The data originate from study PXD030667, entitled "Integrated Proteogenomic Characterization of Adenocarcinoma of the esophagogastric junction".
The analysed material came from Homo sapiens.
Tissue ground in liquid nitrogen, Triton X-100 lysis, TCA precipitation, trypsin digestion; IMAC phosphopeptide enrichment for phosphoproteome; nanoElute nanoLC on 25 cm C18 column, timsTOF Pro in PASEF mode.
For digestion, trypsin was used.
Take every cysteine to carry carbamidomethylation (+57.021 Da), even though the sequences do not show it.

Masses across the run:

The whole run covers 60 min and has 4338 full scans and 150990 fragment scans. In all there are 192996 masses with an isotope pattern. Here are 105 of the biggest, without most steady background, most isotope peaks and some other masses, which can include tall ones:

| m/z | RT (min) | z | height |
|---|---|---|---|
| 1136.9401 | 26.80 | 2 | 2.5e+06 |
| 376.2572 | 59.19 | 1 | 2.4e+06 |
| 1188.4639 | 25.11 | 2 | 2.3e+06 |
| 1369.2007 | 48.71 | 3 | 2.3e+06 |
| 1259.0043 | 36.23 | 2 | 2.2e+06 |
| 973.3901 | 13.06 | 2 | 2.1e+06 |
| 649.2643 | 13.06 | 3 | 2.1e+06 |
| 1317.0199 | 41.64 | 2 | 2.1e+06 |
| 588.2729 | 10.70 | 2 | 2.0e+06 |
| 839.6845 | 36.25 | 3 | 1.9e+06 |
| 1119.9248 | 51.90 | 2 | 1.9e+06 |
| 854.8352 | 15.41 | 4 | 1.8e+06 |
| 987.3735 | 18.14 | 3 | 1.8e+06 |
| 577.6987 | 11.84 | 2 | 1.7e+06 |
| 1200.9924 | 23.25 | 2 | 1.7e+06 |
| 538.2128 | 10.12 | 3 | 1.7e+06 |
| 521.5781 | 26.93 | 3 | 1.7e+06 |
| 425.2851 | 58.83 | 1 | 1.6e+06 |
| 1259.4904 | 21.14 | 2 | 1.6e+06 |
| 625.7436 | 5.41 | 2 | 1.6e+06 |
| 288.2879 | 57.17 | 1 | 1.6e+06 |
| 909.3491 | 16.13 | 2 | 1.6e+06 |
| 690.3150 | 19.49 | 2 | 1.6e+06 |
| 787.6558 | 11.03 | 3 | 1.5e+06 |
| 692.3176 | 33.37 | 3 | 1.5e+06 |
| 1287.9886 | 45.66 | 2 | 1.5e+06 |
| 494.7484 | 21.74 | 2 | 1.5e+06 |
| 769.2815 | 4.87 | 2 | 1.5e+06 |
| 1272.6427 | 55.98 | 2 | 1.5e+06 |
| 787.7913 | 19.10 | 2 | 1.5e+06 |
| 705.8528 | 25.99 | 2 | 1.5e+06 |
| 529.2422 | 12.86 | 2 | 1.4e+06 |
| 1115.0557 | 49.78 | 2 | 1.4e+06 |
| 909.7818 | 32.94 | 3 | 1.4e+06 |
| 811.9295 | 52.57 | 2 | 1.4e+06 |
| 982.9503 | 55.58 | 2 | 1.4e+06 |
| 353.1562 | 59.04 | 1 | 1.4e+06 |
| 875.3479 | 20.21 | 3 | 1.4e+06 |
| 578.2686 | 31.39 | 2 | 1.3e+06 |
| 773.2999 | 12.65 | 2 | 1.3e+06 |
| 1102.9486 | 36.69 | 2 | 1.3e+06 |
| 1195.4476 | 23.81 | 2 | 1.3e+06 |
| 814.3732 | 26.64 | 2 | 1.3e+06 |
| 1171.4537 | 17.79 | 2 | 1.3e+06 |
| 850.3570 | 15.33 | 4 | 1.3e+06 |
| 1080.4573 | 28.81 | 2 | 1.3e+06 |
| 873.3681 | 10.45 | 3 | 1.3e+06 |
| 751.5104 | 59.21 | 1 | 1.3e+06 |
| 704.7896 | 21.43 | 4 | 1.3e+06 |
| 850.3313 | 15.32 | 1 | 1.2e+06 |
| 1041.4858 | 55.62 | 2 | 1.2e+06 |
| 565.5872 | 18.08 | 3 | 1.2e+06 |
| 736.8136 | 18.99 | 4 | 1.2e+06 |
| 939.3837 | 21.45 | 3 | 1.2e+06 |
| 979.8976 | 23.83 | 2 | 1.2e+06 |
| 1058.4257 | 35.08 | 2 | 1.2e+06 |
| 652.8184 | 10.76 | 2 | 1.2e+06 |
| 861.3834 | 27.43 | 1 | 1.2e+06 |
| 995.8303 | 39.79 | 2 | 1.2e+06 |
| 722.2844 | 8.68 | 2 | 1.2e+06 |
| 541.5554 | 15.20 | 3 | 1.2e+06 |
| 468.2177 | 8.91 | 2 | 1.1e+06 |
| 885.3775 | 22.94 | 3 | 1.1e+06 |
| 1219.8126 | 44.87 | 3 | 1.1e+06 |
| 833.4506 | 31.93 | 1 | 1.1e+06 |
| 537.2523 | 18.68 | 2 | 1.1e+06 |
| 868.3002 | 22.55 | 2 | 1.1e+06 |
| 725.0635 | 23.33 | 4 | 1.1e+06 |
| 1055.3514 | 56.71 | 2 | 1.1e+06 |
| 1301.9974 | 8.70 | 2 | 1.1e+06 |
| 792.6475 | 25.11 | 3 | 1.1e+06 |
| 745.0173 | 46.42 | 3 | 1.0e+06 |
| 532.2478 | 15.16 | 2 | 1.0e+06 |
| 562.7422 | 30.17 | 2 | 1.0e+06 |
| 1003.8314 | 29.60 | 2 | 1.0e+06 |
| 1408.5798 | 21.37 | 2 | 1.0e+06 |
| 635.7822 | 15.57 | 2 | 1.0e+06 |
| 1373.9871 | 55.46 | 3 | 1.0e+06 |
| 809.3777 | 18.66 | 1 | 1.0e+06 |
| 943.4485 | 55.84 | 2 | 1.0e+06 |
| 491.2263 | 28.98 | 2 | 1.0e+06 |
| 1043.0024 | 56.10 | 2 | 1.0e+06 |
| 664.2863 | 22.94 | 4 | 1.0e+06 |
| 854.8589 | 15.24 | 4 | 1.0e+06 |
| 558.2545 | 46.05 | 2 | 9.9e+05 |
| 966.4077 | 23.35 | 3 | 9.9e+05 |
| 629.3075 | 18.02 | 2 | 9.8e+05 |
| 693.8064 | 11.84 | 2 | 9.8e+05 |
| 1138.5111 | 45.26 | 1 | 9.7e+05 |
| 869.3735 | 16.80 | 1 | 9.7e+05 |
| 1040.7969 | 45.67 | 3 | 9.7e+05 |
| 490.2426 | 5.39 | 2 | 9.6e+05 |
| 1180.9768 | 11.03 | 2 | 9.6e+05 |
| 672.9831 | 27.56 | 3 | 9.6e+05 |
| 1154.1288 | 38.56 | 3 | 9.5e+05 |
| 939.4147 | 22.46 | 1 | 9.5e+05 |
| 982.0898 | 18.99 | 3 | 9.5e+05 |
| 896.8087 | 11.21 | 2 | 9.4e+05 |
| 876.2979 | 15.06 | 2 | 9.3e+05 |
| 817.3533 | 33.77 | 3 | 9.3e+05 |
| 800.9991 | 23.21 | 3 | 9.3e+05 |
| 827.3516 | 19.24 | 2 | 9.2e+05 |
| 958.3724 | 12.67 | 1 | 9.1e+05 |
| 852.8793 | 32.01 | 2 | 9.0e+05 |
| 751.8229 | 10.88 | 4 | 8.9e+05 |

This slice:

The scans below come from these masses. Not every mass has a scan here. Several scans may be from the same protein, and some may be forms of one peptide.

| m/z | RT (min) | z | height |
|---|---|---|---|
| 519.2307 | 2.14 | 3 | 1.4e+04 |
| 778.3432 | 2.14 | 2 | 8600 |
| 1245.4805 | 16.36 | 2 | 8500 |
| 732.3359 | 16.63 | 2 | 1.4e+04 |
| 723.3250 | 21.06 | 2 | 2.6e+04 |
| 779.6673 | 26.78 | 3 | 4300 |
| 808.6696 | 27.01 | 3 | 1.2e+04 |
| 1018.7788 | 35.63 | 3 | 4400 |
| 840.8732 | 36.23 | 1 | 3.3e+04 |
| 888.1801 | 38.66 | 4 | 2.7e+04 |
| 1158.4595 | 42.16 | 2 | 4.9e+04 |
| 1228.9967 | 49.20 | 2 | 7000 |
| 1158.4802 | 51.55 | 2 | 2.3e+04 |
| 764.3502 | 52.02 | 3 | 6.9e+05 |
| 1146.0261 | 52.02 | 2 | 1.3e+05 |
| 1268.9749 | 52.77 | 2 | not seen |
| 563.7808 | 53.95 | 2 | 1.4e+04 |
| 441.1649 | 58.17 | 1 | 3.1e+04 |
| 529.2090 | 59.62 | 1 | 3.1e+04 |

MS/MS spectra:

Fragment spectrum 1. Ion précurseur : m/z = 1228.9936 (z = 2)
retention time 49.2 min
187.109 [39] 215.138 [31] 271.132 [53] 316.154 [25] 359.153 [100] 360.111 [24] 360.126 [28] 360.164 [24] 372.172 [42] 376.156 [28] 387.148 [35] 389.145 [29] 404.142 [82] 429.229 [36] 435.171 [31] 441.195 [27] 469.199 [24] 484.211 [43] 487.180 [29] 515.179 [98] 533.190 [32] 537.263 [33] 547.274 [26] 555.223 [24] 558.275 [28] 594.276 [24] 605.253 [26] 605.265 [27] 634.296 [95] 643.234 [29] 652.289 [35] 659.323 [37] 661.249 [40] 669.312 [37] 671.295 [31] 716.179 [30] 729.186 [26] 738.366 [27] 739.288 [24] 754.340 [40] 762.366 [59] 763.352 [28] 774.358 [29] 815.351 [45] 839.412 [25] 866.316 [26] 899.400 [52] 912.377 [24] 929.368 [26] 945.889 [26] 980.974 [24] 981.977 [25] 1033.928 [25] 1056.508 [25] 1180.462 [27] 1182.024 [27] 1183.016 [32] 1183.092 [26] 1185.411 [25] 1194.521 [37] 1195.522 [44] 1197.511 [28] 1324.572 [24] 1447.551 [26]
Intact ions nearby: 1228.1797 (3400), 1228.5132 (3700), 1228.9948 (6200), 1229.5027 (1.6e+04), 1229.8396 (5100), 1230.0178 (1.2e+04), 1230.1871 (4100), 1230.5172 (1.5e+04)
Top candidate: SVELEESS(ph)TDEDFFQSSTDPK - 0.50; SVELEESST(ph)DEDFFQSSTDPK - 0.30; SVELEES(ph)STDEDFFQSSTDPK - 0.05
From: Serine/threonine-protein kinase LMTK2 (LMTK2, Q8IWU2)
Explained peaks for the first candidate:
187.109  b2
316.154  b3
429.229  b4
547.274  y5
558.275  b5
634.296  y6
669.312  b6-H2O
762.366  y7
774.358  b7
1056.508  y9

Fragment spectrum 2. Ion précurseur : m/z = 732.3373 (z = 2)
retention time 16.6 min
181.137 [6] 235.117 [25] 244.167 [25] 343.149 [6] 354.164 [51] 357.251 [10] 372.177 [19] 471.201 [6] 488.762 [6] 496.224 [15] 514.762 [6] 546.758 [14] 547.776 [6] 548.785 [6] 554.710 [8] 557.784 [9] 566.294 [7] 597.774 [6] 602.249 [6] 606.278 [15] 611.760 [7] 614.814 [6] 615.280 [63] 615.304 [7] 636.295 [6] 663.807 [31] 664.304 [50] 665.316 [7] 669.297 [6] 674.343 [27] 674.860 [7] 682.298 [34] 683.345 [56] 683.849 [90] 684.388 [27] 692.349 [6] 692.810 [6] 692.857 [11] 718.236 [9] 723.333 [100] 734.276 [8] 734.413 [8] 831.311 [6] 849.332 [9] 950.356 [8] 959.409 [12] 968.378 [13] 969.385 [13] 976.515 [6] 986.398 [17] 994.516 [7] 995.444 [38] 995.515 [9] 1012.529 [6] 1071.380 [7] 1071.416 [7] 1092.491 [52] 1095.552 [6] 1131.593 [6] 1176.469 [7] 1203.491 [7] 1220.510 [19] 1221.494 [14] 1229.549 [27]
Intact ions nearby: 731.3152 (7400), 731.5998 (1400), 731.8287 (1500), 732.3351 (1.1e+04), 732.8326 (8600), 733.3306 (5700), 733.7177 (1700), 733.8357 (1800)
Top candidate: HPHPGSS(ph)PETLPK - 0.75; HPHPGS(ph)SPETLPK - 0.20
From: Coiled-coil domain-containing protein 85A (CCDC85A, Q96PX6)
Explained peaks for the first candidate:
235.117  b2
244.167  y2
354.164  b3-H2O
357.251  y3
372.177  b3
546.758  y10²⁺
566.294  y11-H3PO4²⁺
606.278  y11-H2O²⁺
614.814  y12-H3PO4²⁺
615.280  y11²⁺
663.807  y12²⁺
664.304  y12²⁺ 13C
682.298  b7-H3PO4
683.345  prec-H3PO4²⁺
683.849  prec-H3PO4²⁺ 13C
684.388  y6
723.333  prec-H2O²⁺
994.516  y10-H3PO4
995.444  y9
1092.491  y10
1131.593  y11-H3PO4
1220.510  b11
1229.549  y11

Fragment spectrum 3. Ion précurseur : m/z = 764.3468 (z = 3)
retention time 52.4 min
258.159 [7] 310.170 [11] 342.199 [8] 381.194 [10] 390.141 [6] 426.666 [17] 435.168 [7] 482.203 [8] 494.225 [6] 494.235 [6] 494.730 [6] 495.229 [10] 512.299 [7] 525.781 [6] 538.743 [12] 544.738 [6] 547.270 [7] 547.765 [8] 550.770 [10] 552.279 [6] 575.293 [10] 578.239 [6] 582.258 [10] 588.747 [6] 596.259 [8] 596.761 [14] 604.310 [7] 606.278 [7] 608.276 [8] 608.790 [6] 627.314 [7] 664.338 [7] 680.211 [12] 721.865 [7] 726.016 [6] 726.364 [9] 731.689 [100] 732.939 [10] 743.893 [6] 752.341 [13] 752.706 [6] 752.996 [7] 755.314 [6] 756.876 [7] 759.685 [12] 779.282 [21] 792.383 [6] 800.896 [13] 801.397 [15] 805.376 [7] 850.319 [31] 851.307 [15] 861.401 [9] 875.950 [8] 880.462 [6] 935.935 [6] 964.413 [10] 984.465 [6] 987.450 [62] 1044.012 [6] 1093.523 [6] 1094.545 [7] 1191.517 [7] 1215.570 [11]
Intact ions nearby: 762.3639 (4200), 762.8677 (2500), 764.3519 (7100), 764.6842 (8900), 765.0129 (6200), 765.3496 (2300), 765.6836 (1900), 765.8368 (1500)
Top candidate: S(ph)HNNFVAILDLPEGEHQYK - 0.99
From: 5'-AMP-activated protein kinase subunit beta-1 (PRKAB1, Q9Y478)
Explained peaks:
310.170  y2
342.199  internal-ILD
390.141  b6²⁺
435.168  b4-H3PO4
482.203  b8²⁺
494.225  y8²⁺
494.730  y8²⁺ 13C
538.743  b9²⁺
547.270  b10-H3PO4²⁺
550.770  y9²⁺
575.293  y4
596.259  b10²⁺
608.276  y10²⁺
680.211  b5
731.689  prec-H3PO4³⁺
752.341  b7-H3PO4
756.876  y13²⁺
779.282  b6
850.319  b7
987.450  y8
1093.523  b10-H3PO4
1191.517  b10
1215.570  y10

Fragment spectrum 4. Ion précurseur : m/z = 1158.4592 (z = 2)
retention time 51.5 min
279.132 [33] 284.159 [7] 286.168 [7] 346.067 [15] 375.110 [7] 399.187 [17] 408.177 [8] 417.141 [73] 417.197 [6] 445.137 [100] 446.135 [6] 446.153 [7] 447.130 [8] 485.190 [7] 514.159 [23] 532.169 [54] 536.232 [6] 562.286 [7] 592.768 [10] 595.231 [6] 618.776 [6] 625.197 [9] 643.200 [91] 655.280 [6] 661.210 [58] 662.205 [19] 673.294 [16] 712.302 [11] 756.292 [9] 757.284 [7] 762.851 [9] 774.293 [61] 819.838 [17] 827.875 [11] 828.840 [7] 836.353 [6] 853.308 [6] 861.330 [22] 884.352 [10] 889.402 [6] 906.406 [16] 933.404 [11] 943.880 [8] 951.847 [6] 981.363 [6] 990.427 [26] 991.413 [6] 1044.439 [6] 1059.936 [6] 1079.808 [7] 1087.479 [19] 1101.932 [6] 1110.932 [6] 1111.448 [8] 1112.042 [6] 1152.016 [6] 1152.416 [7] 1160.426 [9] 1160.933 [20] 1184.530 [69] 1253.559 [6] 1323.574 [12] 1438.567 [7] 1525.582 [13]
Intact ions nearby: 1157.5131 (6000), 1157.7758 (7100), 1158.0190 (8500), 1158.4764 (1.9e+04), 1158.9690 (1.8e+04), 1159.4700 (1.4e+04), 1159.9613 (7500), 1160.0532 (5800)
Top candidate: CSDVSELSSS(ph)PPGPYHQEPY - 0.95
From: 5'-AMP-activated protein kinase subunit beta-1 (PRKAB1, Q9Y478)
Explained peaks:
279.132  y2
408.177  y3
417.197  internal-SELS
536.232  y4
592.768  y10²⁺
655.280  y5-H2O
673.294  y5
819.838  y14²⁺
836.353  y6
884.352  y15²⁺
933.404  y7
990.427  y8
1087.479  y9
1184.530  y10
1253.559  y11-H3PO4
1438.567  y12
1525.582  y13

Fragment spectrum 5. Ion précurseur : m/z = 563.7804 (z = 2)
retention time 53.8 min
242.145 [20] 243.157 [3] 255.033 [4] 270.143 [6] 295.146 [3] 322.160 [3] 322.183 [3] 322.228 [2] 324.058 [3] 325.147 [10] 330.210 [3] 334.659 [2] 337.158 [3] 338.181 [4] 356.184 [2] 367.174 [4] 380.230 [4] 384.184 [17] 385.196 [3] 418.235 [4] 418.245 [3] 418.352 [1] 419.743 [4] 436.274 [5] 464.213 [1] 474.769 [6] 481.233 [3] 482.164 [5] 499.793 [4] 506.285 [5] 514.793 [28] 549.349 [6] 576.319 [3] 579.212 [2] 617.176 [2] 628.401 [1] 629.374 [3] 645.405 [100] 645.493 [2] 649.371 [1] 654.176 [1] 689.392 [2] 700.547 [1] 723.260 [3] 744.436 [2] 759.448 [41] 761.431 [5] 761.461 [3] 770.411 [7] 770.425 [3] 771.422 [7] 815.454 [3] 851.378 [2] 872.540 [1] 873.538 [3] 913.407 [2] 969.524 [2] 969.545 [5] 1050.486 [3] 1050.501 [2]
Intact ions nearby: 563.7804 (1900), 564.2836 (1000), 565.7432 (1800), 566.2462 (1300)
Top candidate: S(ph)SLNPILFR - 0.55; SS(ph)LNPILFR - 0.45
From: Dolichyl-diphosphooligosaccharide--protein glycosyltransferase 48 kDa subunit (DDOST, P39656)
Explained peaks for the first candidate:
255.033  b2
270.143  b3-H3PO4
322.183  y2
380.230  y6²⁺
384.184  b4-H3PO4
418.245  y3-NH3
481.233  b5-H3PO4
482.164  b4
514.793  prec-H3PO4²⁺
579.212  b5
645.405  y5
759.448  y6
872.540  y7

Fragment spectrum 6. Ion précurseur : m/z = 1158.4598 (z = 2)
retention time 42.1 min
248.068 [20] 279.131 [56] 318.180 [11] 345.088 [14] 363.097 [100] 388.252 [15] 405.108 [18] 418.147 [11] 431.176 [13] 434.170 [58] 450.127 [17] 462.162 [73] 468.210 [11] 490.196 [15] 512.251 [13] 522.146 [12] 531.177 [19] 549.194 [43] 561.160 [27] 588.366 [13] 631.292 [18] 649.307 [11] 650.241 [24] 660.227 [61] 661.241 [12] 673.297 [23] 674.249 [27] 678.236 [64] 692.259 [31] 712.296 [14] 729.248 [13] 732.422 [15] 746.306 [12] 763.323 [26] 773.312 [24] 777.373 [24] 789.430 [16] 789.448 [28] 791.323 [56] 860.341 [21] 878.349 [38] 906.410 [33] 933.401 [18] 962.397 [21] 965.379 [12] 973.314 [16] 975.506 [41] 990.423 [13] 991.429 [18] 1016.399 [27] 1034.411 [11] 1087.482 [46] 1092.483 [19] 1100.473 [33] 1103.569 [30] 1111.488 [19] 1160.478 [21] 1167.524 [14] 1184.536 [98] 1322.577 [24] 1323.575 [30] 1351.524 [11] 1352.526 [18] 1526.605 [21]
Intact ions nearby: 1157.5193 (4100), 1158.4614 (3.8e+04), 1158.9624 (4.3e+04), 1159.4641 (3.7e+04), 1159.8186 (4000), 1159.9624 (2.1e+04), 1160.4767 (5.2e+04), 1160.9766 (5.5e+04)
The same precursor as scan 4, but 9 min earlier. Shared peaks include that scan's y2, y5, y7, y8, y9 and y10.
Top candidate: CSDVSELSSS(ph)PPGPYHQEPY - 0.98
From: 5'-AMP-activated protein kinase subunit beta-1 (PRKAB1, Q9Y478)
Explained peaks:
248.068  b2
279.131  y2
345.088  b3-H2O
363.097  b3
431.176  internal-DVSE
434.170  a4
462.162  b4
512.251  internal-PPGPY
531.177  b5-H2O
549.194  b5
649.307  internal-PPGPYH
650.241  a6
660.227  b6-H2O
673.297  y5
678.236  b6
763.323  a7
773.312  b7-H2O
791.323  b7
860.341  b8-H2O
878.349  b8
933.401  y7
965.379  b9
990.423  y8
1034.411  b10-H3PO4
1087.482  y9
1167.524  y10-NH3
1184.536  y10
1351.524  y11
1352.526  y11 13C

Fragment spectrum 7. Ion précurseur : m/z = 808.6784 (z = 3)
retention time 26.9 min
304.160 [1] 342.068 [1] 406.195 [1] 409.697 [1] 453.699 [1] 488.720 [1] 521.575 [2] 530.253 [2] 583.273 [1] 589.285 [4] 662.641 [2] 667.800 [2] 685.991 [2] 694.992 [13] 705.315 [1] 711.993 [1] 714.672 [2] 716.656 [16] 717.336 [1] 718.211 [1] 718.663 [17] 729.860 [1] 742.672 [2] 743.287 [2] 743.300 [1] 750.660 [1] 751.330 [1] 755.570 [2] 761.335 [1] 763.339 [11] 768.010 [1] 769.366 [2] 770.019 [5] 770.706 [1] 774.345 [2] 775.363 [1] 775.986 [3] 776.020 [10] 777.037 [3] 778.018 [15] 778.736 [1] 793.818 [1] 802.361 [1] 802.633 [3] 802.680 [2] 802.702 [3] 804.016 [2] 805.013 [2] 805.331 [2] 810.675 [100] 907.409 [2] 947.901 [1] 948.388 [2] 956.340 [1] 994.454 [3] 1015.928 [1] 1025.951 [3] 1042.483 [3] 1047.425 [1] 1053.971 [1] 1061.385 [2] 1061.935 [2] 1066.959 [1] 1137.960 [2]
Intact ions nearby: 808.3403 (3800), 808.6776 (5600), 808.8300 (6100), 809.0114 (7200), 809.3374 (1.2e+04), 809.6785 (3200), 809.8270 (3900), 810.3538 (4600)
Top candidate: SSS(ph)PPGPYHQEPYVCKPEER - 0.20; S(ph)SSPPGPYHQEPYVCKPEER - 0.10; SS(ph)SPPGPYHQEPYVCKPEER - 0.05
From: 5'-AMP-activated protein kinase subunit beta-1 (PRKAB1, Q9Y478), if the peptide is right
Explained peaks for the first candidate:
304.160  y2
342.068  b3
409.697  y6²⁺
530.253  y4
589.285  y9²⁺
694.992  y17³⁺
705.315  b13-H3PO4²⁺
750.660  y18³⁺
776.020  prec-H3PO4³⁺
802.680  prec-H2O³⁺
907.409  y14-H2O²⁺
947.901  b16²⁺

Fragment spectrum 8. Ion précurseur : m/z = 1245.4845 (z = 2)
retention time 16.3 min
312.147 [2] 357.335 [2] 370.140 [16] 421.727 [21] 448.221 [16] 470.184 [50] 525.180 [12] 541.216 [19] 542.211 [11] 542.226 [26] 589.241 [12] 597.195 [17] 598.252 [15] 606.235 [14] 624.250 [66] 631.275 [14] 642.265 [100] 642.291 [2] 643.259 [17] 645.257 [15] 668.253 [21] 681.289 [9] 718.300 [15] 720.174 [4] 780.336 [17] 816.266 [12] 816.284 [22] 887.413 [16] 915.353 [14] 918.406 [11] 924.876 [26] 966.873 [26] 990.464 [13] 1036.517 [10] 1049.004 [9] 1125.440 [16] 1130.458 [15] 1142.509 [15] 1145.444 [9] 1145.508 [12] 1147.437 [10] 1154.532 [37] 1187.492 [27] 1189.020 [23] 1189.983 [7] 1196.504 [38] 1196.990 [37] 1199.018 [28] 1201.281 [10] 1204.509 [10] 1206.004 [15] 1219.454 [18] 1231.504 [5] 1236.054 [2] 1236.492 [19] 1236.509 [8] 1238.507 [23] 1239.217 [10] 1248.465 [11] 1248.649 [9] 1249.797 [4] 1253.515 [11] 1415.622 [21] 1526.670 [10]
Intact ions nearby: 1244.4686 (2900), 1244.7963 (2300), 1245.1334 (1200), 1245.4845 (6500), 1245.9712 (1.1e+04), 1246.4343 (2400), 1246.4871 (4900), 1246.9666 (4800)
Top candidate: THCAATPSSSEDTETVSNS(ph)SEGR - 0.65; THCAATPSSSEDTETVSNSS(ph)EGR - 0.20
From: Autophagy-related protein 13 (ATG13, O75143)
Explained peaks for the first candidate:
448.221  y4
470.184  b4
541.216  b5
597.195  y5-H2O
624.250  b6-H2O
631.275  y6-H3PO4
642.265  b6
718.300  y7-H3PO4
816.284  y7
915.353  y8
924.876  y17²⁺
966.873  y18-NH3²⁺
1145.444  y10
1196.504  prec-H3PO4²⁺
1236.492  prec-H2O²⁺

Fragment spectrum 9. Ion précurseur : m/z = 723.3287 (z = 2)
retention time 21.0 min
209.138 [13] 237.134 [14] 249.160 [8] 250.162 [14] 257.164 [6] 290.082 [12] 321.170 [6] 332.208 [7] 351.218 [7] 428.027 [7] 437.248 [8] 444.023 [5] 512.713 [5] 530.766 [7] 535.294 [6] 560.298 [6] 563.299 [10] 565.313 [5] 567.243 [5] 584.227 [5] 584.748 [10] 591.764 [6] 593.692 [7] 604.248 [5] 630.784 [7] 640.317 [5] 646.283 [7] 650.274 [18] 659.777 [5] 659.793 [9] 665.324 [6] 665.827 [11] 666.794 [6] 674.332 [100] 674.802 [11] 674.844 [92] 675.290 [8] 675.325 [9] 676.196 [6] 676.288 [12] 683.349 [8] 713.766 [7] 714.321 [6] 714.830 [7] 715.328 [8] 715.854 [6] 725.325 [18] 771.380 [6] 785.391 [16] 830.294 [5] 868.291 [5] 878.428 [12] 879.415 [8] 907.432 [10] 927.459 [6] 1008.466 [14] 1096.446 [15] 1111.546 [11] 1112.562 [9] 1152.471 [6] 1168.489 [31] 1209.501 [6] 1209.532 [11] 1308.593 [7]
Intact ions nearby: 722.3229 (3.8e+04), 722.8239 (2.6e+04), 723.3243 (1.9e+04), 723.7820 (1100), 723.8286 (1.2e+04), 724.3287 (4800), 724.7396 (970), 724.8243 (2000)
Top candidate: HVLSGS(ph)PEHFQK - 0.95
From: Coiled-coil domain-containing protein 85A (CCDC85A, Q96PX6)
Explained peaks:
209.138  a2
237.134  b2
332.208  b3-H2O
437.248  b4
512.713  b9²⁺
646.283  y11-NH3²⁺
650.274  b11²⁺
714.321  prec-H2O²⁺
714.830  prec-H2O²⁺ 13C
715.328  prec-H2O²⁺ 13C2
785.391  y6
1096.446  y9
1111.546  y10-H3PO4
1209.532  y10
1308.593  y11

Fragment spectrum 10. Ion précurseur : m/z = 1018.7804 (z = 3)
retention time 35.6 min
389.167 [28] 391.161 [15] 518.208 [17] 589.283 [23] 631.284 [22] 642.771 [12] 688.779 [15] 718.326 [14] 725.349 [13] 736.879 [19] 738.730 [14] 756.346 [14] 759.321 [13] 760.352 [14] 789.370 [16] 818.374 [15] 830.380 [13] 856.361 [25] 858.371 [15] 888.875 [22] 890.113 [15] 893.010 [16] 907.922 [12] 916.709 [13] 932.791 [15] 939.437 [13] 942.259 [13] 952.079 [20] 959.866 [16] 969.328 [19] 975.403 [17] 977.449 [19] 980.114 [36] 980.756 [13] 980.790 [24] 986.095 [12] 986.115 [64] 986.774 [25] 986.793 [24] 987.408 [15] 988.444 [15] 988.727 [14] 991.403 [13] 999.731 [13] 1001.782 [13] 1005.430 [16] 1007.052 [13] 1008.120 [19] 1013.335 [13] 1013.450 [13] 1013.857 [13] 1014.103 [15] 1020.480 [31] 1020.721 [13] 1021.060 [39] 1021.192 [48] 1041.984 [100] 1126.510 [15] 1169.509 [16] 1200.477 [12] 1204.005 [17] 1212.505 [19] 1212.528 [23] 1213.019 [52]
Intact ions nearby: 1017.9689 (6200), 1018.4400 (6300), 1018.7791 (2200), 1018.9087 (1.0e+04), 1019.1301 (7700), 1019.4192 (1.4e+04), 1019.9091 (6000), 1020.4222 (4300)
Top candidate: not identified

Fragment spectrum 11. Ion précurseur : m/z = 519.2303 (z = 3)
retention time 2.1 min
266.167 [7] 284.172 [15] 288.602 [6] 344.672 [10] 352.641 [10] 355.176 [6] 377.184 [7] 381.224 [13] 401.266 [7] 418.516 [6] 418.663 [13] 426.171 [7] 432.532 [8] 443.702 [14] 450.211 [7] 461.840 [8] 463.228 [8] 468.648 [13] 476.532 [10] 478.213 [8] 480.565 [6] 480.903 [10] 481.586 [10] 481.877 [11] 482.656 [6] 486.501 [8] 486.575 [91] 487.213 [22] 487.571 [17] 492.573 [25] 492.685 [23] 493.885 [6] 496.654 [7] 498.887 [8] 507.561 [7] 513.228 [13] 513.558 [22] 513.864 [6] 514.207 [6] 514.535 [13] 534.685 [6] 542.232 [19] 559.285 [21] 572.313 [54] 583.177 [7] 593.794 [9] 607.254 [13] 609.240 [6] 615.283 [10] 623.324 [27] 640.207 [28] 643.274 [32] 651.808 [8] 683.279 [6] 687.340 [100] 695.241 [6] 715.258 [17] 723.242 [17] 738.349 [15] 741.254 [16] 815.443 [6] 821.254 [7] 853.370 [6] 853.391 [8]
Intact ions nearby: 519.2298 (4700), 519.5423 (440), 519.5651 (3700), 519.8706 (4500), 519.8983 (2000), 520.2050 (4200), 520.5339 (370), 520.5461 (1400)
Top candidate: RDS(ph)SGGTKDGDRPK - 0.85; RDSS(ph)GGTKDGDRPK - 0.10
From: 5'-AMP-activated protein kinase subunit beta-1 (PRKAB1, Q9Y478)
Explained peaks for the first candidate:
426.171  b8-H2O²⁺
443.702  b9-H3PO4²⁺
486.575  prec-H3PO4³⁺
492.685  b9²⁺
513.228  prec-H2O³⁺
513.558  prec-NH3³⁺
542.232  b6-H3PO4
559.285  y11²⁺
572.313  y5
583.177  b5
593.794  y12-H3PO4²⁺
640.207  b6
643.274  b7-H3PO4
687.340  y6
723.242  b7-H2O
741.254  b7
815.443  y7

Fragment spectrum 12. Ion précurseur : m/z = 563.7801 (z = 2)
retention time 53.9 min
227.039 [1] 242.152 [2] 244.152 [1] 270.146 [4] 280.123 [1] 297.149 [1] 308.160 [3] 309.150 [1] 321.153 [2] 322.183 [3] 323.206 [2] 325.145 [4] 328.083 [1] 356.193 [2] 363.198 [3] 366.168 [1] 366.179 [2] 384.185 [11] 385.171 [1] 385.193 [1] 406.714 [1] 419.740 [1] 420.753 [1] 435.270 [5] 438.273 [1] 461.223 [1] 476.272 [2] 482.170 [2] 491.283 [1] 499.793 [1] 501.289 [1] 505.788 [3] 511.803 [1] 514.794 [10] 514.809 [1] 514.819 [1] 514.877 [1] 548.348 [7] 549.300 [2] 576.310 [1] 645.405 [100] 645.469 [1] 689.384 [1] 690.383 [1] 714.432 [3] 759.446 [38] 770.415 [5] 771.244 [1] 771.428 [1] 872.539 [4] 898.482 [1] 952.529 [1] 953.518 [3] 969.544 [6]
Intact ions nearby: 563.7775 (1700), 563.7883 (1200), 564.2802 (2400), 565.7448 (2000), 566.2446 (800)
Top candidate: S(ph)SLNPILFR - 0.55; SS(ph)LNPILFR - 0.45
From: Dolichyl-diphosphooligosaccharide--protein glycosyltransferase 48 kDa subunit (DDOST, P39656)
Explained peaks for the first candidate:
227.039  a2
270.146  b3-H3PO4
322.183  y2
323.206  y5²⁺
384.185  b4-H3PO4
435.270  y3
482.170  b4
514.794  prec-H3PO4²⁺
548.348  y4
645.405  y5
759.446  y6
872.539  y7

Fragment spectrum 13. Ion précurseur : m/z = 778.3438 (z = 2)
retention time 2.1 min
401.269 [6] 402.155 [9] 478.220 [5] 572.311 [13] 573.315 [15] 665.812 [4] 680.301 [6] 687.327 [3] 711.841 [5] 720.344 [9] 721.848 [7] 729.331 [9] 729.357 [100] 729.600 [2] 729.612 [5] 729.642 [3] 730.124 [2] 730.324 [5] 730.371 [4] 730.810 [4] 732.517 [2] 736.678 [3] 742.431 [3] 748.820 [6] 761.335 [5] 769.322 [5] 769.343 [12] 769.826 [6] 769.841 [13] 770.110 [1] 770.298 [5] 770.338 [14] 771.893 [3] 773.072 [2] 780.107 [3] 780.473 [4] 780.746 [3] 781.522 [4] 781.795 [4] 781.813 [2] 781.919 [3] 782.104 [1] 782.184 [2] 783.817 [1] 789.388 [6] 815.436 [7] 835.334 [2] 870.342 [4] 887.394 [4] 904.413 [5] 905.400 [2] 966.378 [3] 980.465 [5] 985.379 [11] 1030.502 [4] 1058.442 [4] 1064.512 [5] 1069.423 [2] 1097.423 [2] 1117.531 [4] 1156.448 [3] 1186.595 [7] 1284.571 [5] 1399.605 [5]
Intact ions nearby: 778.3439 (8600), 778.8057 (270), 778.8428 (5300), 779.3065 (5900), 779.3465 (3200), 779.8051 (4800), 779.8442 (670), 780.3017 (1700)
Top candidate: RDSS(ph)GGTKDGDRPK - 0.40; RDS(ph)SGGTKDGDRPK - 0.30; RDSSGGT(ph)KDGDRPK - 0.20
From: 5'-AMP-activated protein kinase subunit beta-1 (PRKAB1, Q9Y478)
Explained peaks for the first candidate:
572.311  y5
729.357  prec-H3PO4²⁺
769.343  prec-H2O²⁺
769.841  prec-NH3²⁺
770.338  prec-NH3²⁺ 13C
815.436  y7
966.378  b9-H2O
1058.442  b11-H3PO4
1156.448  b11
1186.595  y12-H3PO4
1284.571  y12
1399.605  y13

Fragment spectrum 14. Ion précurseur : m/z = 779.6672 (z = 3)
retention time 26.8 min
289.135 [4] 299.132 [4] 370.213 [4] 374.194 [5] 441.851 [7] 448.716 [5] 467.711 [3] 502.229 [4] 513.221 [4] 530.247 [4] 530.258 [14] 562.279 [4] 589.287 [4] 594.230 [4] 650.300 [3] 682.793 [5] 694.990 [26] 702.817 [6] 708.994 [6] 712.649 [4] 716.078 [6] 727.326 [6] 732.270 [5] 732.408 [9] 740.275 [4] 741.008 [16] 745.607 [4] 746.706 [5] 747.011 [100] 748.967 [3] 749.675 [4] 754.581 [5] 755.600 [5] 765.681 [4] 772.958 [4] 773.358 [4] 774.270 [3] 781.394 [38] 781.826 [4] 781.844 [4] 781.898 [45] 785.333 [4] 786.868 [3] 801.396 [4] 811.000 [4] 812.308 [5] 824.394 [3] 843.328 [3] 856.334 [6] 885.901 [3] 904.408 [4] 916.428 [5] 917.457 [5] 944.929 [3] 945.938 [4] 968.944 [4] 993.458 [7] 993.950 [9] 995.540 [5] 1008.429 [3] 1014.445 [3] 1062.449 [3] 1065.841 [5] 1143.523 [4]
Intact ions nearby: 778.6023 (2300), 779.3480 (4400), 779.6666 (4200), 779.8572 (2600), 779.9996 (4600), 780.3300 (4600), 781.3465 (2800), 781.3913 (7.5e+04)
Top candidate: SS(ph)PPGPYHQEPYVCKPEER - 0.45; S(ph)SPPGPYHQEPYVCKPEER - 0.25
From: 5'-AMP-activated protein kinase subunit beta-1 (PRKAB1, Q9Y478), if the peptide is right
Explained peaks for the first candidate:
513.221  y4-NH3
530.258  y4
589.287  y9²⁺
747.011  prec-H3PO4³⁺
916.428  y14²⁺
917.457  y7
944.929  y15²⁺
993.458  y16²⁺
1008.429  b17-H2O²⁺
1062.449  b10-H3PO4

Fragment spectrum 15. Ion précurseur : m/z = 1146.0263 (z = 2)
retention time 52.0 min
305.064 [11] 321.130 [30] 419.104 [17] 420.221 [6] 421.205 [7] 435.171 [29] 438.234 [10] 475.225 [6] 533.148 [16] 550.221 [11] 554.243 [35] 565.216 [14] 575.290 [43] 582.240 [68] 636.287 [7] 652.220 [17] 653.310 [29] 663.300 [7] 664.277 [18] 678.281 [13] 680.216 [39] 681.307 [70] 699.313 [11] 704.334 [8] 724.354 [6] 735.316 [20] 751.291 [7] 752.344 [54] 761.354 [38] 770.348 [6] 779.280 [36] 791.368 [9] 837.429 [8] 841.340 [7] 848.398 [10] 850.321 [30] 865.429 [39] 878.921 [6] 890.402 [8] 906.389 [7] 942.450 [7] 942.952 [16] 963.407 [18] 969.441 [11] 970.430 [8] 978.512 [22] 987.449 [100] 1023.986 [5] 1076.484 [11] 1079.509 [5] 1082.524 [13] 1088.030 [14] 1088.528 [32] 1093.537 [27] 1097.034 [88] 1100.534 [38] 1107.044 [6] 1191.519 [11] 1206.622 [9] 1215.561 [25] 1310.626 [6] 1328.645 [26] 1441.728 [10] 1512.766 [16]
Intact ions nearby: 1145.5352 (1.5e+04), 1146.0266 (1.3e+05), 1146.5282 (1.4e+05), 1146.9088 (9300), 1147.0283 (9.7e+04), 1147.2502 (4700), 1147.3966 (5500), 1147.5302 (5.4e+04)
Same neutral mass as scan 3, in a different charge state and at about the same time. Recurring here: scan 3's b5, b6, b7, b10, y4, y8 and y10.
Top candidate: S(ph)HNNFVAILDLPEGEHQYK - 0.99
From: 5'-AMP-activated protein kinase subunit beta-1 (PRKAB1, Q9Y478)
Explained peaks:
305.064  b2
321.130  b3-H3PO4
419.104  b3
420.221  y3-H2O
421.205  y3-NH3
435.171  b4-H3PO4
438.234  y3
475.225  internal-NNFV
533.148  b4
550.221  internal-PEGEH
575.290  y4
582.240  b5-H3PO4
652.220  a5
678.281  internal-PEGEHQ
680.216  b5
681.307  b6-H3PO4
704.334  y5
751.291  a6
752.344  b7-H3PO4
761.354  y6
779.280  b6
850.321  b7
865.429  b8-H3PO4
890.402  y7
942.450  b17-H3PO4²⁺
963.407  b8
969.441  y8-H2O
970.430  y8-NH3
978.512  b9-H3PO4
987.449  y8
1023.986  b18-H3PO4²⁺
1076.484  b9
1082.524  y9-H2O
1093.537  b10-H3PO4
1097.034  prec-H3PO4²⁺
1100.534  y9
1191.519  b10
1206.622  b11-H3PO4
1215.561  y10
1310.626  y11-H2O
1328.645  y11
1441.728  y12
1512.766  y13

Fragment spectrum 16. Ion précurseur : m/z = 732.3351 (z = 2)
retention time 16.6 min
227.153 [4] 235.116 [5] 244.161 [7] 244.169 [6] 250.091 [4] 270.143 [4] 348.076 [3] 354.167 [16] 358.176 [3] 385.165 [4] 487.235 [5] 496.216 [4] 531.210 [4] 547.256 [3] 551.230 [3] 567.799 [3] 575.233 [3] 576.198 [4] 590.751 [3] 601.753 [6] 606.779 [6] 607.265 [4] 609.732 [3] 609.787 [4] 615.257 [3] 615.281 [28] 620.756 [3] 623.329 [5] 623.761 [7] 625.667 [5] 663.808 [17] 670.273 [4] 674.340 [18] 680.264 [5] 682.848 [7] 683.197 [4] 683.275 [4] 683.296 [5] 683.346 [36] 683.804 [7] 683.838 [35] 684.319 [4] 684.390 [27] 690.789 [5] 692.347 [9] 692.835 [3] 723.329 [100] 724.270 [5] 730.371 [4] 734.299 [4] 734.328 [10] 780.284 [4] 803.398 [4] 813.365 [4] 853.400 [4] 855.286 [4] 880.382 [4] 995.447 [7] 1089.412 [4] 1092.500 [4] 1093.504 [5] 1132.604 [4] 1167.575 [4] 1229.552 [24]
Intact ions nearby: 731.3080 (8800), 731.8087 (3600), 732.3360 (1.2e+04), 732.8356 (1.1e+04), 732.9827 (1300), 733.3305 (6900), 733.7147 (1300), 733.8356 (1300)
Top candidate: HPHPGSS(ph)PETLPK - 0.75; HPHPGS(ph)SPETLPK - 0.20
From: Coiled-coil domain-containing protein 85A (CCDC85A, Q96PX6)
Explained peaks for the first candidate:
235.116  b2
244.169  y2
354.167  b3-H2O
601.753  b11-H2O²⁺
606.779  y11-NH3²⁺
615.281  y11²⁺
663.808  y12²⁺
683.346  prec-H3PO4²⁺
684.390  y6
723.329  prec-H2O²⁺
780.284  b7
995.447  y9
1089.412  b10-H2O
1092.500  y10
1093.504  y10 13C
1229.552  y11

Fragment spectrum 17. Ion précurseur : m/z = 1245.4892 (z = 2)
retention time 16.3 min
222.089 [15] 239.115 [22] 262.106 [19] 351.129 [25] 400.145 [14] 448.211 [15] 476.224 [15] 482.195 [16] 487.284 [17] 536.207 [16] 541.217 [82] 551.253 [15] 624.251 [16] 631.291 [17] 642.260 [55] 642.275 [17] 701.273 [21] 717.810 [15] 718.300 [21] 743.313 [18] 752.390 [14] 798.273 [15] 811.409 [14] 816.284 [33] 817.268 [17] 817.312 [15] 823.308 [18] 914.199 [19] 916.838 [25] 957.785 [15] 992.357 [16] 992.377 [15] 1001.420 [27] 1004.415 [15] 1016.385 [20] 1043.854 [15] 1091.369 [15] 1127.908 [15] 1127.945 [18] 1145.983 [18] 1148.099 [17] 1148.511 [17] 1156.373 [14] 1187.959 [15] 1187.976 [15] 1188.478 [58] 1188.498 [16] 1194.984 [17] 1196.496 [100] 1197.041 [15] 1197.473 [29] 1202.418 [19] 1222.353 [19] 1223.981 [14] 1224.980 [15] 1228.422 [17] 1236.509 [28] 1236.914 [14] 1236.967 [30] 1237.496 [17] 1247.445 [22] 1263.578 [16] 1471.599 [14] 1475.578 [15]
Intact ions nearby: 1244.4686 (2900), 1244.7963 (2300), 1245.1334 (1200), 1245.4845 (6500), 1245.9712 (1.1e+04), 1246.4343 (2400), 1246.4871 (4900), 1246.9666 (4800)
Top candidate: THCAATPSSSEDTETVSNS(ph)SEGR - 0.65; THCAATPSSSEDTETVS(ph)NSSEGR - 0.15; THCAATPSSSEDTETVSNSS(ph)EGR - 0.05
From: Autophagy-related protein 13 (ATG13, O75143)
Explained peaks for the first candidate:
239.115  b2
448.211  y4
541.217  b5
624.251  b6-H2O
631.291  y6-H3PO4
642.260  b6
718.300  y7-H3PO4
798.273  y7-H2O
816.284  y7
1016.385  y9
1145.983  y22-H3PO4²⁺
1148.511  y11-H3PO4
1194.984  y22²⁺
1196.496  prec-H3PO4²⁺
1236.509  prec-H2O²⁺
1236.967  prec-NH3²⁺

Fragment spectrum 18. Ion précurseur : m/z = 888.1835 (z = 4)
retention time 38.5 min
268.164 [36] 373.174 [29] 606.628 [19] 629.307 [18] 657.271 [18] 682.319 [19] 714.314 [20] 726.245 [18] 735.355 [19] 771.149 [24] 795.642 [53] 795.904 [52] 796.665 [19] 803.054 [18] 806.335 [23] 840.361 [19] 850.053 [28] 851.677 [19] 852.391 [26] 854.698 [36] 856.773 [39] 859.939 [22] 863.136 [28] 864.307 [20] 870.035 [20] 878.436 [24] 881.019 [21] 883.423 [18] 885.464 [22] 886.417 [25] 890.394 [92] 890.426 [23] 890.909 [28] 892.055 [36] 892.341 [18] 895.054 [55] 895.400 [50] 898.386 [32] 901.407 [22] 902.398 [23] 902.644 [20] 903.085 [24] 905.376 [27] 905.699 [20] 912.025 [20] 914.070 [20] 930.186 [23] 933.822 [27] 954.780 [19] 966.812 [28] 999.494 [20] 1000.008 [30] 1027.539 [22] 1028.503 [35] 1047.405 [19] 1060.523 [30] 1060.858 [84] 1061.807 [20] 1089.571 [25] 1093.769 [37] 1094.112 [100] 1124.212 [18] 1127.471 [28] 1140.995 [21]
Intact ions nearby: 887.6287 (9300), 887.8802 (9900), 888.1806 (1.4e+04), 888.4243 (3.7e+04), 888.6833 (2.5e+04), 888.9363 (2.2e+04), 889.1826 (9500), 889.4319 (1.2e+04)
Top candidate: unknown

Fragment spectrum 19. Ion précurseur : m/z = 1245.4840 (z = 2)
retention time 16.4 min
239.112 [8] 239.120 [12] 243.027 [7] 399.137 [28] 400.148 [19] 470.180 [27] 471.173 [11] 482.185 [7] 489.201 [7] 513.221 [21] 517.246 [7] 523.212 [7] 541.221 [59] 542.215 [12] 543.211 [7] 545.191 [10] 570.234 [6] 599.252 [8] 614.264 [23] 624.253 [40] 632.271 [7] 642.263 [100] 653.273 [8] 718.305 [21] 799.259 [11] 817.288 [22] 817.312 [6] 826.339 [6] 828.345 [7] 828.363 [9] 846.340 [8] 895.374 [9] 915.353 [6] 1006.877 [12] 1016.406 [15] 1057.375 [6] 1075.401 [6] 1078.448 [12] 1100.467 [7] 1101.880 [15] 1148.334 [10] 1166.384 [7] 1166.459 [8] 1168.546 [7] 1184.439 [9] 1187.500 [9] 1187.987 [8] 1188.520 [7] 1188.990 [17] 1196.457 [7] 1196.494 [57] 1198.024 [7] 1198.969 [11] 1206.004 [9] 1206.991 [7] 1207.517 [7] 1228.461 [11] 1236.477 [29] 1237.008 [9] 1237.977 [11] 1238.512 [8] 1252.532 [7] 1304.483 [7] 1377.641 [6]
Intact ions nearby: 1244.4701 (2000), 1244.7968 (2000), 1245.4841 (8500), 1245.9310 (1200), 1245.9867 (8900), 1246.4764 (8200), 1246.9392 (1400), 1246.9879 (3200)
Top candidate: THCAATPSSSEDTETVSNSS(ph)EGR - 0.50; THCAATPSSSEDTETVSNS(ph)SEGR - 0.30; THCAATPSSSEDTETVS(ph)NSSEGR - 0.15
From: Autophagy-related protein 13 (ATG13, O75143)
Explained peaks for the first candidate:
239.112  b2
399.137  b3
470.180  b4
513.221  a5
517.246  y5-H3PO4
523.212  b5-H2O
541.221  b5
624.253  b6-H2O
632.271  y12-H3PO4²⁺
642.263  b6
718.305  y7-H3PO4
799.259  y7-NH3
826.339  b8
895.374  b9-H2O
915.353  y8
1016.406  y9
1196.494  prec-H3PO4²⁺
1228.461  y11-H2O
1236.477  prec-H2O²⁺

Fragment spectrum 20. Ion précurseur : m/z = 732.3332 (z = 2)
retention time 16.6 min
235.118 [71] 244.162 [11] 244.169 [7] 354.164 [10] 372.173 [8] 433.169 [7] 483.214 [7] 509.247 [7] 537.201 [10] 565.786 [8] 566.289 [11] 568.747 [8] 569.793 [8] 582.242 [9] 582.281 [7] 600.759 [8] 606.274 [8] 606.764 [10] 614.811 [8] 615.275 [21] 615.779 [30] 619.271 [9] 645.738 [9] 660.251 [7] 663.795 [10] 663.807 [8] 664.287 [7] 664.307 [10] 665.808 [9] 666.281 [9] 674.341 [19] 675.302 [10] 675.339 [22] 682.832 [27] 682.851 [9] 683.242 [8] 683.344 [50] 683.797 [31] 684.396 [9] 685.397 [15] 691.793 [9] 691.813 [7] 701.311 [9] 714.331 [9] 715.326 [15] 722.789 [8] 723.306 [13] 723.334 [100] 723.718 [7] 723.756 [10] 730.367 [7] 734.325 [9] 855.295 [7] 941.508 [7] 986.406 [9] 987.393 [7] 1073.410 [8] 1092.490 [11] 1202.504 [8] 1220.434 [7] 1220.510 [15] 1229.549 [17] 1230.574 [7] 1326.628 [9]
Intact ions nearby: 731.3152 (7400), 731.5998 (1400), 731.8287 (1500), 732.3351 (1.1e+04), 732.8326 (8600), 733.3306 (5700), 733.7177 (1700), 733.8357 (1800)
Top candidate: HPHPGSS(ph)PETLPK - 0.65; HPHPGS(ph)SPETLPK - 0.25
From: Coiled-coil domain-containing protein 85A (CCDC85A, Q96PX6)
Explained peaks for the first candidate:
235.118  b2
244.169  y2
354.164  b3-H2O
372.173  b3
566.289  y11-H3PO4²⁺
606.274  y11-H2O²⁺
606.764  y11-NH3²⁺
614.811  y12-H3PO4²⁺
615.275  y11²⁺
615.779  y11²⁺ 13C
663.807  y12²⁺
664.307  y12²⁺ 13C
683.344  prec-H3PO4²⁺
684.396  y6
723.334  prec-H2O²⁺
1092.490  y10
1202.504  b11-H2O
1220.510  b11
1229.549  y11
1326.628  y12

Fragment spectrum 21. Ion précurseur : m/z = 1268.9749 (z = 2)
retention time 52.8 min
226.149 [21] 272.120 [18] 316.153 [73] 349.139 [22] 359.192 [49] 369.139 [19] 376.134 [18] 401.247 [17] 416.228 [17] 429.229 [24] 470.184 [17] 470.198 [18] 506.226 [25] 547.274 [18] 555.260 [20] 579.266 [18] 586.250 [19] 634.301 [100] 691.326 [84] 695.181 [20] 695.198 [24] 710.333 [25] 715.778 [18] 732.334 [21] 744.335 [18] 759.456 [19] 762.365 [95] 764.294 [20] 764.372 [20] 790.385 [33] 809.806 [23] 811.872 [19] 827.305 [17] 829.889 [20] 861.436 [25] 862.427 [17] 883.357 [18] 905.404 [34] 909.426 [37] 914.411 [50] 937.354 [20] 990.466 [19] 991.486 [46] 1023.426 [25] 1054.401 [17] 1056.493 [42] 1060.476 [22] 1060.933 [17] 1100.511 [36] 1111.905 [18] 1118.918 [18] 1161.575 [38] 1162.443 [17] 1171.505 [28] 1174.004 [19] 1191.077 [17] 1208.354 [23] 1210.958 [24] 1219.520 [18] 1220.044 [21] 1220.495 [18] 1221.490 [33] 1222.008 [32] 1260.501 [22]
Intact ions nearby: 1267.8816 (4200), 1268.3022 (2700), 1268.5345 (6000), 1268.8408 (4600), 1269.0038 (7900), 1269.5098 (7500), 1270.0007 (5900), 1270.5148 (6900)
Top candidate: SVELEES(ph)S(ph)TDEDFFQSSTDPK - 0.40; SVELEES(ph)ST(ph)DEDFFQSSTDPK - 0.30; SVELEESS(ph)T(ph)DEDFFQSSTDPK - 0.20
From: Serine/threonine-protein kinase LMTK2 (LMTK2, Q8IWU2)
Explained peaks for the first candidate:
316.153  b3
359.192  y3
429.229  b4
547.274  y5
634.301  y6
762.365  y7
909.426  y8
1056.493  y9
1171.505  y10

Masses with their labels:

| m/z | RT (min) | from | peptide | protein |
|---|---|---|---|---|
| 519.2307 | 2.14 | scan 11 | RDS(ph)SGGTKDGDRPK (site uncertain) | PRKAB1 |
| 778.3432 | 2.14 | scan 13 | RDSS(ph)GGTKDGDRPK (site uncertain) | PRKAB1 |
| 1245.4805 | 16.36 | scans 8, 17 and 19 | THCAATPSSSEDTETVSNS(ph)SEGR (site uncertain) | ATG13 |
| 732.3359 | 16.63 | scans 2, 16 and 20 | HPHPGSS(ph)PETLPK (site uncertain) | CCDC85A |
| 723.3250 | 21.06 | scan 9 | HVLSGS(ph)PEHFQK | CCDC85A |
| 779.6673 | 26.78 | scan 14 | SS(ph)PPGPYHQEPYVCKPEER (only a guess) | PRKAB1, if the peptide is right |
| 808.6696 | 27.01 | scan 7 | SSS(ph)PPGPYHQEPYVCKPEER (only a guess) | PRKAB1, if the peptide is right |
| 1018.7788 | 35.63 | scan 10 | not assigned | - |
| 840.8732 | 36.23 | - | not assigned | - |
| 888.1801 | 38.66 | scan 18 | not assigned | - |
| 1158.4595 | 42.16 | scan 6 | CSDVSELSSS(ph)PPGPYHQEPY | PRKAB1 |
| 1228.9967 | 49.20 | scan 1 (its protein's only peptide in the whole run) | SVELEESS(ph)TDEDFFQSSTDPK (site uncertain) | LMTK2 (rests on one peptide) |
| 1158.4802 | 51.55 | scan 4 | CSDVSELSSS(ph)PPGPYHQEPY | PRKAB1 |
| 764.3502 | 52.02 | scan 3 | S(ph)HNNFVAILDLPEGEHQYK | PRKAB1 |
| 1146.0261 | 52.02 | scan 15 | S(ph)HNNFVAILDLPEGEHQYK | PRKAB1 |
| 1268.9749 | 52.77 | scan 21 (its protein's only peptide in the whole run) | SVELEES(ph)S(ph)TDEDFFQSSTDPK (site uncertain) | LMTK2 (rests on one peptide) |
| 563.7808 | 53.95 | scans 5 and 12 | S(ph)SLNPILFR (site uncertain) | DDOST |
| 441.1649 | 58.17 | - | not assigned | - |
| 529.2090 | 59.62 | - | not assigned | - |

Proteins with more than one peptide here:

- Scans 2, 9, 16 and 20: 2 peptides of Coiled-coil domain-containing protein 85A (CCDC85A, Q96PX6). These scans cover residues 295-319 of its 553 residues.
- Scans 3, 4, 6, 11, 13 and 15: 3 peptides of 5'-AMP-activated protein kinase subunit beta-1 (PRKAB1, Q9Y478). These scans cover residues 22-35, 108-126 and 173-192 of its 270 residues. Scans 7 and 14 may belong here too.